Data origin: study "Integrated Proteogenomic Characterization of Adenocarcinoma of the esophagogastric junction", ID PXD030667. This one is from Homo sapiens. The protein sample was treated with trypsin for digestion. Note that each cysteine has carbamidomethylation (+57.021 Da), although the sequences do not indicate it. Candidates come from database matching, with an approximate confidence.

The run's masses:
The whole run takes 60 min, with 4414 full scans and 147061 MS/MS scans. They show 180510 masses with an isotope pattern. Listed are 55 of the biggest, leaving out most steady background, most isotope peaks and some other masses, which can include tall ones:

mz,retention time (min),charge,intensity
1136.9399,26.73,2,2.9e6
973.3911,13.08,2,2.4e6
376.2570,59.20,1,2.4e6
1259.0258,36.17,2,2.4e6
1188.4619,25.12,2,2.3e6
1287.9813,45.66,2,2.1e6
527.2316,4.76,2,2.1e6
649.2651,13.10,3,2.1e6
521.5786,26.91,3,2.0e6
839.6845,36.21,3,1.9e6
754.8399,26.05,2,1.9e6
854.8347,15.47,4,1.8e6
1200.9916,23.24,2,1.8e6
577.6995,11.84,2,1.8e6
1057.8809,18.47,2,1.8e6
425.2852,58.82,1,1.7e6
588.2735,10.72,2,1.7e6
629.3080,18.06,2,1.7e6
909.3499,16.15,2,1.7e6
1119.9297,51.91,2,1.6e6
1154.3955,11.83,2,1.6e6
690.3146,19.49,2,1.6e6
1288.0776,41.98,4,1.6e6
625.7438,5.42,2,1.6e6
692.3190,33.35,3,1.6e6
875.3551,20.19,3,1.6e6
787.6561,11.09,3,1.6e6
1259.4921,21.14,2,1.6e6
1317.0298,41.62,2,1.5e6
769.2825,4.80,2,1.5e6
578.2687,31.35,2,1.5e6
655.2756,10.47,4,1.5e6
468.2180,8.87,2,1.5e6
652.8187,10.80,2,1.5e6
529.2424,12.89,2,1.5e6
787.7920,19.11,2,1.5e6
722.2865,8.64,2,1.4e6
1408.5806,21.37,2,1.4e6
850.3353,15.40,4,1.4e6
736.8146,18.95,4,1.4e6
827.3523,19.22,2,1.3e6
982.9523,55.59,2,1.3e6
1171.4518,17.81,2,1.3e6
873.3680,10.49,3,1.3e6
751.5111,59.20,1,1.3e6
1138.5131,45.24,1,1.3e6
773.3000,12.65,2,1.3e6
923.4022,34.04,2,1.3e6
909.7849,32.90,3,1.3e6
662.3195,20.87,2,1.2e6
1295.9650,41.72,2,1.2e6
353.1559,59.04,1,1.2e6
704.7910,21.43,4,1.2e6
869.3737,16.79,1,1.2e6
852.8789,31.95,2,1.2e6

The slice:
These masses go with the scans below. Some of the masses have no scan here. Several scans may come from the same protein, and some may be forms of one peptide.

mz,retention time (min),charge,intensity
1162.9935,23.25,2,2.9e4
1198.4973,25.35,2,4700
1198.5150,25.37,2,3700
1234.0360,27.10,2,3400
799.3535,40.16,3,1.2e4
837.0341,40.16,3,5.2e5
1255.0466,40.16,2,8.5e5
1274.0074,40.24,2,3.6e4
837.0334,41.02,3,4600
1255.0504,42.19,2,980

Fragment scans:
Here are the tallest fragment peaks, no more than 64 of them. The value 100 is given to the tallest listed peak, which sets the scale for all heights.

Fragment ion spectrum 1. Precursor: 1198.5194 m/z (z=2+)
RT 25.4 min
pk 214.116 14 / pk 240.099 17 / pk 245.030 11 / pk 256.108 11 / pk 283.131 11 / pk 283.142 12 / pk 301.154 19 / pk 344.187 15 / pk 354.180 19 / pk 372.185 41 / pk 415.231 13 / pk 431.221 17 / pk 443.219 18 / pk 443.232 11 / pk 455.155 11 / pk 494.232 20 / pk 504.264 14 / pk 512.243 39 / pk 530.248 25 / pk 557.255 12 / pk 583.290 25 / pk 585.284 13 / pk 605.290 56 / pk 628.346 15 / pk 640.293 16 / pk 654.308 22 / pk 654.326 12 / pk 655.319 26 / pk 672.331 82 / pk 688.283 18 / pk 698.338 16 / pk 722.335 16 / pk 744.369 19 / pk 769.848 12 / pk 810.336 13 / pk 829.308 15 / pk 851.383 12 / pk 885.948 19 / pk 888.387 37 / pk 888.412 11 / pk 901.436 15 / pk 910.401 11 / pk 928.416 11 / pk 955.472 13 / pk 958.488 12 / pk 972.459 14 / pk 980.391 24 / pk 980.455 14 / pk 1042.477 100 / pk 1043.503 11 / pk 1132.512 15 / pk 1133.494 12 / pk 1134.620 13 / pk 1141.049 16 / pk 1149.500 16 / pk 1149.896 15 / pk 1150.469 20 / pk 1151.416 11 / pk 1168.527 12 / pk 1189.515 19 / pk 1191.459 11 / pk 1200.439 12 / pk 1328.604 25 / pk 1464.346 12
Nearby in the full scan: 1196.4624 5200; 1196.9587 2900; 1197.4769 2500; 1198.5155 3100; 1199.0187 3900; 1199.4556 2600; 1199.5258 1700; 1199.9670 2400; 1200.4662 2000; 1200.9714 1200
Peptide call: ASAAAASAAAASAASGS(ph)PGPGEGSAGGEK
Confidence: 85%
From: Transcription intermediary factor 1-beta (TRIM28, Q13263)
Fragment assignments: internal AAA (214.12), b4-H2O (283.14), b4 (301.15), b5-H2O (354.18), b5 (372.19), a6 (415.23), b6 (443.22), b7-H2O (512.24), b7 (530.25), b8-H2O (583.29), y7 (605.29), b9-H2O (654.33), b9 (672.33), y10 (888.41), b12 (901.44), y11-NH3 (928.42), b13 (972.46), y12 (1042.48), b14 (1043.50), y14-H3PO4 (1168.53), p-H2O 2+ (1189.52), y13-H2O (1191.46)

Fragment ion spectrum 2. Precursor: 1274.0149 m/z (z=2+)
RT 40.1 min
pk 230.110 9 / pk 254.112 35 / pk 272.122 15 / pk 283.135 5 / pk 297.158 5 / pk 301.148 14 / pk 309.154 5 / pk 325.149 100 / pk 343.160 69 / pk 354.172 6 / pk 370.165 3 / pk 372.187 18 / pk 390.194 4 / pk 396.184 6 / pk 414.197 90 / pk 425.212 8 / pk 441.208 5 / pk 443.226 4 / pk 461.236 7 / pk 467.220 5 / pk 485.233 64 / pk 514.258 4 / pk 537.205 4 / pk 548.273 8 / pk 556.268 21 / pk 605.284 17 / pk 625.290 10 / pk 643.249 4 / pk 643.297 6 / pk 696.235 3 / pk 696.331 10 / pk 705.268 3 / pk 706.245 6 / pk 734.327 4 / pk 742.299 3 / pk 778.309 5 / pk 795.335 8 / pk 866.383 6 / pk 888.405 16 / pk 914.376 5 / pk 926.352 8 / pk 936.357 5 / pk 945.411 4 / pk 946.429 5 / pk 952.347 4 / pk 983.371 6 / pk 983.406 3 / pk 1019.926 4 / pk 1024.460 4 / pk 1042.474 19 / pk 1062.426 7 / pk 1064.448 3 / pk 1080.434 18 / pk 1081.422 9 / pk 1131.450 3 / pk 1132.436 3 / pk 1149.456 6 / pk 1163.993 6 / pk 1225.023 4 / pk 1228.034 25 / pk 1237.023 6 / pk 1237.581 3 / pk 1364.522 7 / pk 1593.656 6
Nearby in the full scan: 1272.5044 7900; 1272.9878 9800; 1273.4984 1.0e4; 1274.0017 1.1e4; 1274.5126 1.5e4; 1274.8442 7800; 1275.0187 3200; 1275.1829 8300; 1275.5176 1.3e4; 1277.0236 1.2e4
Peptide call: AASAAAAS(ph)AAAASAASGS(ph)PGPGEGSAGGEK
Confidence: 45%
Other candidates: AASAAAASAAAASAAS(ph)GS(ph)PGPGEGSAGGEK 20%; AASAAAASAAAAS(ph)AASGS(ph)PGPGEGSAGGEK 20%; AASAAAAS(ph)AAAASAAS(ph)GSPGPGEGSAGGEK 5%
From: Transcription intermediary factor 1-beta (TRIM28, Q13263)
Fragment assignments for the leading candidate: b3 (230.11), b4-H2O (283.14), b4 (301.15), b5-H2O (354.17), b5 (372.19), y4 (390.19), b6-H2O (425.21), b6 (443.23), y5 (461.24), b7 (514.26), y6 (548.27), y7 (605.28), y8 (734.33), y10 (888.41), y11 (945.41), y12-H2O (1024.46), y12 (1042.47), p-H3PO4 2+ (1225.02)

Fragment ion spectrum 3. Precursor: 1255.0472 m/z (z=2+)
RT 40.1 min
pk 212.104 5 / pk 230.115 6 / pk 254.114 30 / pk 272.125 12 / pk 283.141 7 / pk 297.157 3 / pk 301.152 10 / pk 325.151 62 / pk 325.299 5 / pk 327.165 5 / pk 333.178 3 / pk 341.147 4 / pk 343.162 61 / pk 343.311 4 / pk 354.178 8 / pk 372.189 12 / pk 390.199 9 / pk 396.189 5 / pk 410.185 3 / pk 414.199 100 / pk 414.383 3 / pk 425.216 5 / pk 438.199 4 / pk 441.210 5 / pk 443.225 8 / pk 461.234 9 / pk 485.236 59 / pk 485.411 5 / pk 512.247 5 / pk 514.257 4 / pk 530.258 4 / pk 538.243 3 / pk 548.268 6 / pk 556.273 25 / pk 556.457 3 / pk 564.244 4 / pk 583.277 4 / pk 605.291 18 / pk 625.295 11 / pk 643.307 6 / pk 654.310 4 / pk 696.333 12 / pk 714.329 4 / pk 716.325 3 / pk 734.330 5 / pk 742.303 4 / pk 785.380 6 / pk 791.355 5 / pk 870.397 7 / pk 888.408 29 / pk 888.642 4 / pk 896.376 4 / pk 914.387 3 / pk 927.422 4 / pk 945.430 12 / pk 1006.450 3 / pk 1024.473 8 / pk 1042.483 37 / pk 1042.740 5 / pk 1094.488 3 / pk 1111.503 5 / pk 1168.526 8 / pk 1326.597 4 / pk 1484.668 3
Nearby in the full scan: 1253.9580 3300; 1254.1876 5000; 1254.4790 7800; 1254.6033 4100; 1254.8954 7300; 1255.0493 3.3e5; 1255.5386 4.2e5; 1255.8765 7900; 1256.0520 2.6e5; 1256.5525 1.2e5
Against scan 1, the neutral mass is about 113.06 Da heavier. The peaks in common include scan 1's y7, y10 and y12. Moved by the same mass: that scan's b4 to 414.20 (b5 here), b5 to 485.24 (b6 here), b6 to 556.27 (b7 here), b7 to 643.31 (b8 here), b9 to 785.38 (b10 here).
Peptide call: (ac)-AASAAAASAAAASAASGS(ph)PGPGEGSAGGEK
Confidence: 95%
From: Transcription intermediary factor 1-beta (TRIM28, Q13263)
Fragment assignments: internal GPG (212.10), internal ASA (230.12), b3-H2O (254.11), b3 (272.13), internal ASAA (301.15), b4-H2O (325.15), y3 (333.18), internal GPGE (341.15), b4 (343.16), y4-H2O (372.19), y4 (390.20), b5-H2O (396.19), b5 (414.20), internal PGPGE (438.20), y5-H2O (443.23), y5 (461.23), b6 (485.24), y6-H2O (530.26), y6 (548.27), b7 (556.27), y7 (605.29), b8-H2O (625.30), b8 (643.31), b9-H2O (696.33), y8-H2O (716.33), y8 (734.33), b10 (785.38), y9 (791.36), y10-H2O (870.40), y10 (888.41), y11-H2O (927.42), y11 (945.43), y12-H2O (1024.47), y12 (1042.48), y13-H3PO4 (1111.50), y14-H3PO4 (1168.53), y16-H3PO4 (1326.60), y18-H3PO4 (1484.67)

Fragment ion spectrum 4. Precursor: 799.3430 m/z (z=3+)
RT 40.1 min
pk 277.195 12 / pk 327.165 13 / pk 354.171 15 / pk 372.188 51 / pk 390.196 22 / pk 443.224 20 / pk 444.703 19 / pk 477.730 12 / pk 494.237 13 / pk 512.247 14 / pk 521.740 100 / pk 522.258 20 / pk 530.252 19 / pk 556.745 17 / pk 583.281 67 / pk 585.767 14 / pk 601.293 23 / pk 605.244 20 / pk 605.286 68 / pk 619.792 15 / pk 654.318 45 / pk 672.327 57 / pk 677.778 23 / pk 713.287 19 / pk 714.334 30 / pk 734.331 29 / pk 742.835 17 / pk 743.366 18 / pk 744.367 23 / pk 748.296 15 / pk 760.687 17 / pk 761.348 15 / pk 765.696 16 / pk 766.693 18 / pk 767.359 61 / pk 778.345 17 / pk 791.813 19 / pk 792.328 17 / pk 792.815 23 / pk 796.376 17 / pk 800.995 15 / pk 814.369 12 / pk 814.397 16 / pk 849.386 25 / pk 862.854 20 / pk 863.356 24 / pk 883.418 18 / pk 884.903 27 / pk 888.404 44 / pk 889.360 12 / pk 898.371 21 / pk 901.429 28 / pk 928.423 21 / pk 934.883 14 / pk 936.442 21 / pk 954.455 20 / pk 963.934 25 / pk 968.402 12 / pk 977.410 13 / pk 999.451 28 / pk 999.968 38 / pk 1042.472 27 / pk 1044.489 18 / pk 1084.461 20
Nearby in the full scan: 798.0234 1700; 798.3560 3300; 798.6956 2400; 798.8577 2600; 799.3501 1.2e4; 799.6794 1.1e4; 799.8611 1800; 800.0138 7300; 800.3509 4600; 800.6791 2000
The same neutral mass as scan 1, in a different charge state, but 15 min later. Shared peaks include that scan's b5, b6, b7, b9, b12, y7, y10 and y12.
Peptide call: ASAAAASAAAASAASGS(ph)PGPGEGSAGGEK
Confidence: 70%
Other candidates: ASAAAASAAAASAAS(ph)GSPGPGEGSAGGEK 25%
From: Transcription intermediary factor 1-beta (TRIM28, Q13263)
Fragment assignments for the leading candidate: b5-H2O (354.17), b5 (372.19), y4 (390.20), b6 (443.22), y10 2+ (444.70), b7-H2O (512.25), y12 2+ (521.74), b7 (530.25), b8-H2O (583.28), b8 (601.29), y13 2+ (605.24), y7 (605.29), b9-H2O (654.32), b9 (672.33), y8 (734.33), y18-H3PO4 2+ (742.84), b10 (743.37), y17 2+ (748.30), p-H3PO4 3+ (766.69), y19-H3PO4 2+ (778.35), y18 2+ (791.81), b11-H2O (796.38), b11 (814.40), y21-H3PO4 2+ (849.39), y20 2+ (862.85), y20 2+ M+1 (863.36), b12-H2O (883.42), y22-H3PO4 2+ (884.90), y10 (888.40), y21-H2O 2+ (889.36), y21 2+ (898.37), b12 (901.43), y23-H3PO4 2+ (928.42), b13-H2O (954.46), y24-H3PO4 2+ (963.93), y23-H2O 2+ (968.40), y23 2+ (977.41), y25-H3PO4 2+ (999.45), y12 (1042.47)

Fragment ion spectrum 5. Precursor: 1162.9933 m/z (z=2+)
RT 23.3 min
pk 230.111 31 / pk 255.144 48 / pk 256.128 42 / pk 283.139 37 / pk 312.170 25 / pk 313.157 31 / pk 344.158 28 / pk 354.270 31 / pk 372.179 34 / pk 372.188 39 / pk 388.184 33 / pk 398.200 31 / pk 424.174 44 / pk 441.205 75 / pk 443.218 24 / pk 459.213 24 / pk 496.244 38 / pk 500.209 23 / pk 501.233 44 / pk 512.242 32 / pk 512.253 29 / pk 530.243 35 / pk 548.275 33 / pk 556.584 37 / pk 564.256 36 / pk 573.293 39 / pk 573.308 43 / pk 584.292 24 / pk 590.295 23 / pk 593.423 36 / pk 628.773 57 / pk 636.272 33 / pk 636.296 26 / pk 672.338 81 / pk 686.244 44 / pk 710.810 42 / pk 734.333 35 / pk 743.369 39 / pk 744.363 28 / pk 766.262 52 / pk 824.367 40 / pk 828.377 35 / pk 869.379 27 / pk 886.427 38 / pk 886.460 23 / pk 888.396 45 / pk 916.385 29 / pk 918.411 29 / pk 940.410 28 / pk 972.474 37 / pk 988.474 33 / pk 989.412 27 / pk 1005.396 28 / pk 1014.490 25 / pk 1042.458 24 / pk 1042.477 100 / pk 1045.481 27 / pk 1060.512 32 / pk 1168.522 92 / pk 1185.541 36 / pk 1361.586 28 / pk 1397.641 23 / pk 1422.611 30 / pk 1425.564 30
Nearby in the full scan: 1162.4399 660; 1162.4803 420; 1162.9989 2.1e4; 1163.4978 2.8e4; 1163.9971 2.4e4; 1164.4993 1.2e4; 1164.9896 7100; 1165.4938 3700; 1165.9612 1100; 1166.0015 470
Against scan 3, the neutral mass is about 184.11 Da lighter. The peaks in common include scan 3's y6, y8, y10 and y12.
Peptide call: SAAAASAAAASAASGS(ph)PGPGEGSAGGEK
Confidence: 85%
From: Transcription intermediary factor 1-beta (TRIM28, Q13263)
Fragment assignments: b3 (230.11), b4-H2O (283.14), b5 (372.19), b6-H2O (441.21), y5-H2O (443.22), b6 (459.21), b7-H2O (512.24), y6 (548.28), b9 (672.34), y8 (734.33), b10 (743.37), y10 (888.40), b13 (972.47), y12 (1042.48), y14-H3PO4 (1168.52), b16-H3PO4 (1185.54), y17-H3PO4 (1397.64)

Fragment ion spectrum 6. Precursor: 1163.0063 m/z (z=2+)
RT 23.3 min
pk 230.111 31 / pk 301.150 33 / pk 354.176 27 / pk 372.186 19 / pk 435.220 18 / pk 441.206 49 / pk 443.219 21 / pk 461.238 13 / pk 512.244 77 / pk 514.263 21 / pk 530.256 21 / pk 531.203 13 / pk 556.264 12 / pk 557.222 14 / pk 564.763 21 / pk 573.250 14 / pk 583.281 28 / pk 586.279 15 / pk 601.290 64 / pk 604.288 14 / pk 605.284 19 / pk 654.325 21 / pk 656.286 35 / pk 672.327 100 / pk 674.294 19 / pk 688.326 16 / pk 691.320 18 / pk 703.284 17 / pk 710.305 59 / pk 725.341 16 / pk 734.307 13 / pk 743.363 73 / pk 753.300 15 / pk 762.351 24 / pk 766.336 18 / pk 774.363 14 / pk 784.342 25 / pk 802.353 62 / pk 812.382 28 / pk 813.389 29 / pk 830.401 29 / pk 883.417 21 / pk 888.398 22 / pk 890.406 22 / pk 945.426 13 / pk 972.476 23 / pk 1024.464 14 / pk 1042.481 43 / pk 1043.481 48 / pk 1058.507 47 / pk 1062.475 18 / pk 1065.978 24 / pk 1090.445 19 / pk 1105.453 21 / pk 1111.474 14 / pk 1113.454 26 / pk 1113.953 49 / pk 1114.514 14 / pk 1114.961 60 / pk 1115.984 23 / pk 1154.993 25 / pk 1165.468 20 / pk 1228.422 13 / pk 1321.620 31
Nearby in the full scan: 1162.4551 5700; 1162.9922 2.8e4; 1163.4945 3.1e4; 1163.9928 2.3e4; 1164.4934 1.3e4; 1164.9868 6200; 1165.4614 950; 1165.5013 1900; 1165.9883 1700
Same precursor as scan 5 and at about the same time. Shared peaks include that scan's b3, b5, b9, b10, b13, y10 and y12.
Peptide call: SAAAASAAAASAASGS(ph)PGPGEGSAGGEK
Confidence: 75%
Other candidates: SAAAASAAAASAAS(ph)GSPGPGEGSAGGEK 25%
From: Transcription intermediary factor 1-beta (TRIM28, Q13263)
Fragment assignments for the leading candidate: b3 (230.11), b4 (301.15), b5-H2O (354.18), b5 (372.19), b6-H2O (441.21), y5-H2O (443.22), y5 (461.24), b7-H2O (512.24), b7 (530.26), b8-H2O (583.28), b8 (601.29), y7 (605.28), b9-H2O (654.33), b9 (672.33), b10 (743.36), b11-H2O (812.38), b11-H2O M+1 (813.39), b11 (830.40), b12-H2O (883.42), y10 (888.40), y11 (945.43), b13 (972.48), y12-H2O (1024.46), y12 (1042.48), y12 M+1 (1043.48)

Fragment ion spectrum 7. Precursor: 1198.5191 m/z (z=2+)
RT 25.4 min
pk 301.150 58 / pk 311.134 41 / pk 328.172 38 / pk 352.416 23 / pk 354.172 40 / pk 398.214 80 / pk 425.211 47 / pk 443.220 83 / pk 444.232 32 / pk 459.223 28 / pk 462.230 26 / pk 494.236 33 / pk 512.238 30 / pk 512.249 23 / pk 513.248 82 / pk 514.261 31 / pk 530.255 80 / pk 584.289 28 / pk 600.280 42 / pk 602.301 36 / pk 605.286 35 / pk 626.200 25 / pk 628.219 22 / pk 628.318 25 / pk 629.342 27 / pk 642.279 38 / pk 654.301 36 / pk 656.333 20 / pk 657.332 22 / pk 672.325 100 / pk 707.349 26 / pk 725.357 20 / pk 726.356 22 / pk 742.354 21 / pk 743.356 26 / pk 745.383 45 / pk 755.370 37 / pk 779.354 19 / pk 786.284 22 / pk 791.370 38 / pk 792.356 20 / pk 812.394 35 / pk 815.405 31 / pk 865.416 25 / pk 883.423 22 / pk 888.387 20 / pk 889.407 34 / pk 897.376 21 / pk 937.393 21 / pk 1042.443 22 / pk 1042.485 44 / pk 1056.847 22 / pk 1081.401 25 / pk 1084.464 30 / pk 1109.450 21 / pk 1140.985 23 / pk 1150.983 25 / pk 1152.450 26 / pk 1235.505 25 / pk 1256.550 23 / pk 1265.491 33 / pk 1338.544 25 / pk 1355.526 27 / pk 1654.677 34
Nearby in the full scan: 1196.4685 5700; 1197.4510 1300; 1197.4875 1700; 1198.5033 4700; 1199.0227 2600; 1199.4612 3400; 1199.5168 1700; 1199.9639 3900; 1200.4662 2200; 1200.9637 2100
Same precursor as scan 1 and at about the same time. The peaks in common include that scan's b4, b6, b7, b9, y7 and y12.
Peptide call: ASAAAASAAAASAASGS(ph)PGPGEGSAGGEK
Confidence: 60%
Other candidates: ASAAAASAAAASAAS(ph)GSPGPGEGSAGGEK 20%; ASAAAASAAAAS(ph)AASGSPGPGEGSAGGEK 5%
From: Transcription intermediary factor 1-beta (TRIM28, Q13263)
Fragment assignments for the leading candidate: b4 (301.15), b5-H2O (354.17), b6-H2O (425.21), b6 (443.22), b7-H2O (512.25), b7 (530.26), y7 (605.29), b9 (672.33), b10-H2O (725.36), b10 (743.36), b12-H2O (883.42), y10 (888.39), y12 (1042.49)

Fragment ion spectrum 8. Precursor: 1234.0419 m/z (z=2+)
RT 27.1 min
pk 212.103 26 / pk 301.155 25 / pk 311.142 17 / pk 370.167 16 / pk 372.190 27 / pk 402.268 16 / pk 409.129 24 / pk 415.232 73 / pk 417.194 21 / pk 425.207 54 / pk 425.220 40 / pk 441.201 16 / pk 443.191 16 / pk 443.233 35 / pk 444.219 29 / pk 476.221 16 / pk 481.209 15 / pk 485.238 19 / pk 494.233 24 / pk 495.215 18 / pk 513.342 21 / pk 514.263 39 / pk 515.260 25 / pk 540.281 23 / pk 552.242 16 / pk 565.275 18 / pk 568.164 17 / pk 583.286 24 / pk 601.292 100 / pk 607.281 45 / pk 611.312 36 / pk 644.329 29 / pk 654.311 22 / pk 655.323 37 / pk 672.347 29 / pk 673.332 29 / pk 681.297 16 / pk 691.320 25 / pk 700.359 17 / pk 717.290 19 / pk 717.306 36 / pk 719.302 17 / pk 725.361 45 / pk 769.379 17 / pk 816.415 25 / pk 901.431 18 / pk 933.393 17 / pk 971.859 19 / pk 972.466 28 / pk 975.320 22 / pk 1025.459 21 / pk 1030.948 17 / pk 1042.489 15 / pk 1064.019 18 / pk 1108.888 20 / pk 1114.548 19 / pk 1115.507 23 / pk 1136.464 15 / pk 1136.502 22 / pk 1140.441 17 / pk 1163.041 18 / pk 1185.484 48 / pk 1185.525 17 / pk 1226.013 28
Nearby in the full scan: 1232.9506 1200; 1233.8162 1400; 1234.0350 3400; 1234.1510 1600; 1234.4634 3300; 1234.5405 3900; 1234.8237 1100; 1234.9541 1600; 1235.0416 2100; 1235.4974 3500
Compared with scan 3, the neutral mass is about 42.01 Da lighter. Recurring here: that scan's y12. Moved by the same mass: scan 3's b4 to 301.16, b5 to 372.19, b6 to 443.23, b7 to 514.26, b8 to 601.29.
Peptide call: AASAAAASAAAASAASGS(ph)PGPGEGSAGGEK
Confidence: 60%
Other candidates: AASAAAASAAAASAAS(ph)GSPGPGEGSAGGEK 15%; AASAAAASAAAASAASGSPGPGEGS(ph)AGGEK 10%
From: Transcription intermediary factor 1-beta (TRIM28, Q13263)
Fragment assignments for the leading candidate: b3-H2O (212.10), b4 (301.16), b5 (372.19), a6 (415.23), b6-H2O (425.22), b6 (443.23), b7 (514.26), b8-H2O (583.29), b8 (601.29), b9-H2O (654.31), y8-NH3 (717.31), b10-H2O (725.36), b13 (972.47), y12-NH3 (1025.46), y12 (1042.49), b15 (1114.55)

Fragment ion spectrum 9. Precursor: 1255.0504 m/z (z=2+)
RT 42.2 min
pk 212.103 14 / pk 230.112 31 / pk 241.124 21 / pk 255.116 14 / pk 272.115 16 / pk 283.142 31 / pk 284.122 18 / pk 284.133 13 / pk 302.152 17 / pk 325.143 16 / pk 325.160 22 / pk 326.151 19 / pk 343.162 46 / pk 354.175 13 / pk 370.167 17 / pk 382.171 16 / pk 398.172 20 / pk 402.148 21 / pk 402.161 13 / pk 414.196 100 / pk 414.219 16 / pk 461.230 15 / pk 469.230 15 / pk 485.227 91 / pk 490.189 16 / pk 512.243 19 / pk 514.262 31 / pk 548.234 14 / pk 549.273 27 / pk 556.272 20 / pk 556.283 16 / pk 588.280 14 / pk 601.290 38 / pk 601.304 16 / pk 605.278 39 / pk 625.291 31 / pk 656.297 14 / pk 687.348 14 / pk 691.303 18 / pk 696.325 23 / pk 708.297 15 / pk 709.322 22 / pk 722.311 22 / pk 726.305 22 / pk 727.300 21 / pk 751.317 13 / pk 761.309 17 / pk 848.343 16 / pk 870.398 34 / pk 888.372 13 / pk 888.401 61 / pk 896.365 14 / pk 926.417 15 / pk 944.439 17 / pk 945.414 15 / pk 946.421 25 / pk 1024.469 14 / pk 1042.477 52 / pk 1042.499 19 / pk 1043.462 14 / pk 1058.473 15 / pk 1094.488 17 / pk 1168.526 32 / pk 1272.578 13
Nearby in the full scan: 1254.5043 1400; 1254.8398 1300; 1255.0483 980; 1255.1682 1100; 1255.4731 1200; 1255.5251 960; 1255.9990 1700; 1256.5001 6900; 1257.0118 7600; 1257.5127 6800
Same precursor as scan 3, but 2 min later. Shared peaks include scan 3's b5, b6, b7, y5, y7, y10, y11 and y12.
Peptide call: (ac)-AASAAAASAAAASAASGS(ph)PGPGEGSAGGEK
Confidence: 75%
Other candidates: (ac)-AASAAAASAAAASAAS(ph)GSPGPGEGSAGGEK 10%
From: Transcription intermediary factor 1-beta (TRIM28, Q13263)
Fragment assignments for the leading candidate: internal GPG (212.10), internal ASA (230.11), internal PGE (284.12), b4-H2O (325.14), b4 (343.16), b5 (414.20), y5 (461.23), b6 (485.23), b7 (556.27), y7 (605.28), b8-H2O (625.29), b9-H2O (696.33), y10-H2O (870.40), y10 (888.40), y11 (945.41), y12-H2O (1024.47), y12 (1042.48), y14-H3PO4 (1168.53)

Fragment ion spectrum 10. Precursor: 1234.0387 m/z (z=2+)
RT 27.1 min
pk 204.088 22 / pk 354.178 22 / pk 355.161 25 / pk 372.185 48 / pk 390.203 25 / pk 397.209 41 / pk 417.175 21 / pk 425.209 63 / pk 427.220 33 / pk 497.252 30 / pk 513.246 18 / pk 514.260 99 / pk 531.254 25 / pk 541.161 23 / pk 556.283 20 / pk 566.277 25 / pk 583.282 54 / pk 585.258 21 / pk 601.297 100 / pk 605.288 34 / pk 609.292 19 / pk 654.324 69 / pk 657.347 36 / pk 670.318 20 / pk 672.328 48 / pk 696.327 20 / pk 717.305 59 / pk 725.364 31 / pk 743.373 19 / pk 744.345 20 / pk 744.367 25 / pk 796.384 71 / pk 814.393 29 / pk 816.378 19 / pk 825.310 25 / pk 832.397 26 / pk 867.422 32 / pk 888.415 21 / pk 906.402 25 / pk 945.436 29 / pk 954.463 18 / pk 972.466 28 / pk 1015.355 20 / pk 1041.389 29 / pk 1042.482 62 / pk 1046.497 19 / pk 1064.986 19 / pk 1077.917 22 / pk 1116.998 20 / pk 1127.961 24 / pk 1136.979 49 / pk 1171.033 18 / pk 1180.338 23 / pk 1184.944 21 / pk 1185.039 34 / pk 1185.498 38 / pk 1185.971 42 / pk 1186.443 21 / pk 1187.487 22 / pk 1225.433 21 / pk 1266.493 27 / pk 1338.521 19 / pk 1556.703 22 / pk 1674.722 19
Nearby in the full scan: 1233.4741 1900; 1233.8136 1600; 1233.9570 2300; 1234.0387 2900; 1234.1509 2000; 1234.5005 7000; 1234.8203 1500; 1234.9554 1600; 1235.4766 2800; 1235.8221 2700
Against scan 3, this peptide measures about 42.02 Da lighter. Shared peaks include scan 3's y4, y7, y10, y11 and y12. Moved by the same mass: that scan's b5 to 372.19, b7 to 514.26, b8 to 601.30, b10 to 743.37.
Peptide call: AASAAAASAAAASAASGS(ph)PGPGEGSAGGEK
Confidence: 75%
Other candidates: AASAAAASAAAASAAS(ph)GSPGPGEGSAGGEK 10%
From: Transcription intermediary factor 1-beta (TRIM28, Q13263)
Fragment assignments for the leading candidate: b5-H2O (354.18), b5 (372.19), y4 (390.20), b6-H2O (425.21), b7 (514.26), b8-H2O (583.28), b8 (601.30), y7 (605.29), b9-H2O (654.32), b9 (672.33), y8-NH3 (717.31), b10-H2O (725.36), b10 (743.37), b11-H2O (796.38), b11 (814.39), b12-H2O (867.42), y10 (888.42), y11 (945.44), b13-H2O (954.46), b13 (972.47), y12 (1042.48), p-H3PO4 2+ (1185.04), y14 (1266.49)

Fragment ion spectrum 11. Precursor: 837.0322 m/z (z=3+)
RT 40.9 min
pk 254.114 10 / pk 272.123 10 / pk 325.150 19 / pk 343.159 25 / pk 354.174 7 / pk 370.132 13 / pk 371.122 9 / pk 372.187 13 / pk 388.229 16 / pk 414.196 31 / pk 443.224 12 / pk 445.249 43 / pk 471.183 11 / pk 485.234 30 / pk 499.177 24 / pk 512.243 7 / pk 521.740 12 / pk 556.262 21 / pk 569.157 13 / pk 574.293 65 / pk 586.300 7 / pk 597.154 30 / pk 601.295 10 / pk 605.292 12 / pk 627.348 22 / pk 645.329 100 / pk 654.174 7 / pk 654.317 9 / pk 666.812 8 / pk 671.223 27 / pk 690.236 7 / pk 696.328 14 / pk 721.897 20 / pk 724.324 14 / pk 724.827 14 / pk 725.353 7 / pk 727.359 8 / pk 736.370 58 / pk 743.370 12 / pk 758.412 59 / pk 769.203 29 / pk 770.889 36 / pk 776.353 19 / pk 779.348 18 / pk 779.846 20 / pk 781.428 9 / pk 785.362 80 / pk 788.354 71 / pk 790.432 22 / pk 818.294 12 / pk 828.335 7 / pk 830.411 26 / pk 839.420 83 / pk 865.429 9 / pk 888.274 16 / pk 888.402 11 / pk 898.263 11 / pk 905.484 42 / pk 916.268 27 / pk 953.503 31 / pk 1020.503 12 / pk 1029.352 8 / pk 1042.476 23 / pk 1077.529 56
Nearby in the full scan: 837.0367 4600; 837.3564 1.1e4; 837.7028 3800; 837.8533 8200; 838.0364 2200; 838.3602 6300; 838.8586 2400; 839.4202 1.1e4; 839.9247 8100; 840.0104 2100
The same neutral mass as scan 3, in a different charge state. The peaks in common include scan 3's b3, b4, b5, b6, y7, y10 and y12.
Peptide call: (ac)-AASAAAASAAAASAASGS(ph)PGPGEGSAGGEK
Confidence: 55%
Other candidates: (ac)-AASAAAASAAAASAAS(ph)GSPGPGEGSAGGEK 15%; (ac)-AASAAAASAAAAS(ph)AASGSPGPGEGSAGGEK 15%
From: Transcription intermediary factor 1-beta (TRIM28, Q13263)
Fragment assignments for the leading candidate: b3-H2O (254.11), b3 (272.12), b4-H2O (325.15), b4 (343.16), y4-H2O (372.19), b5 (414.20), y5-H2O (443.22), b6 (485.23), y12 2+ (521.74), y7 (605.29), b9-H2O (696.33), y10 (888.40), y12 (1042.48)

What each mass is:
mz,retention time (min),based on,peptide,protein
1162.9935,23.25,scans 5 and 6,SAAAASAAAASAASGS(ph)PGPGEGSAGGEK,TRIM28
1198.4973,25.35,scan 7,ASAAAASAAAASAASGS(ph)PGPGEGSAGGEK (site uncertain),TRIM28
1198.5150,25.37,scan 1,ASAAAASAAAASAASGS(ph)PGPGEGSAGGEK,TRIM28
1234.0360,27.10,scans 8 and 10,AASAAAASAAAASAASGS(ph)PGPGEGSAGGEK (site uncertain),TRIM28
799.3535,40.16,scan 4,ASAAAASAAAASAASGS(ph)PGPGEGSAGGEK (site uncertain),TRIM28
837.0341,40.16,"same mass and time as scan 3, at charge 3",(ac)-AASAAAASAAAASAASGS(ph)PGPGEGSAGGEK,TRIM28
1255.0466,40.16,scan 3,(ac)-AASAAAASAAAASAASGS(ph)PGPGEGSAGGEK,TRIM28
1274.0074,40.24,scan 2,AASAAAAS(ph)AAAASAASGS(ph)PGPGEGSAGGEK (site uncertain),TRIM28
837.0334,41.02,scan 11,(ac)-AASAAAASAAAASAASGS(ph)PGPGEGSAGGEK (site uncertain),TRIM28
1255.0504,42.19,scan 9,(ac)-AASAAAASAAAASAASGS(ph)PGPGEGSAGGEK (site uncertain),TRIM28

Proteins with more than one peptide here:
- Scans 1, 2, 3, 4, 5, 6, 7, 8, 9, 10 and 11: 3 peptides of Transcription intermediary factor 1-beta (TRIM28, Q13263). These scans cover residues 2-31 of its 835 residues.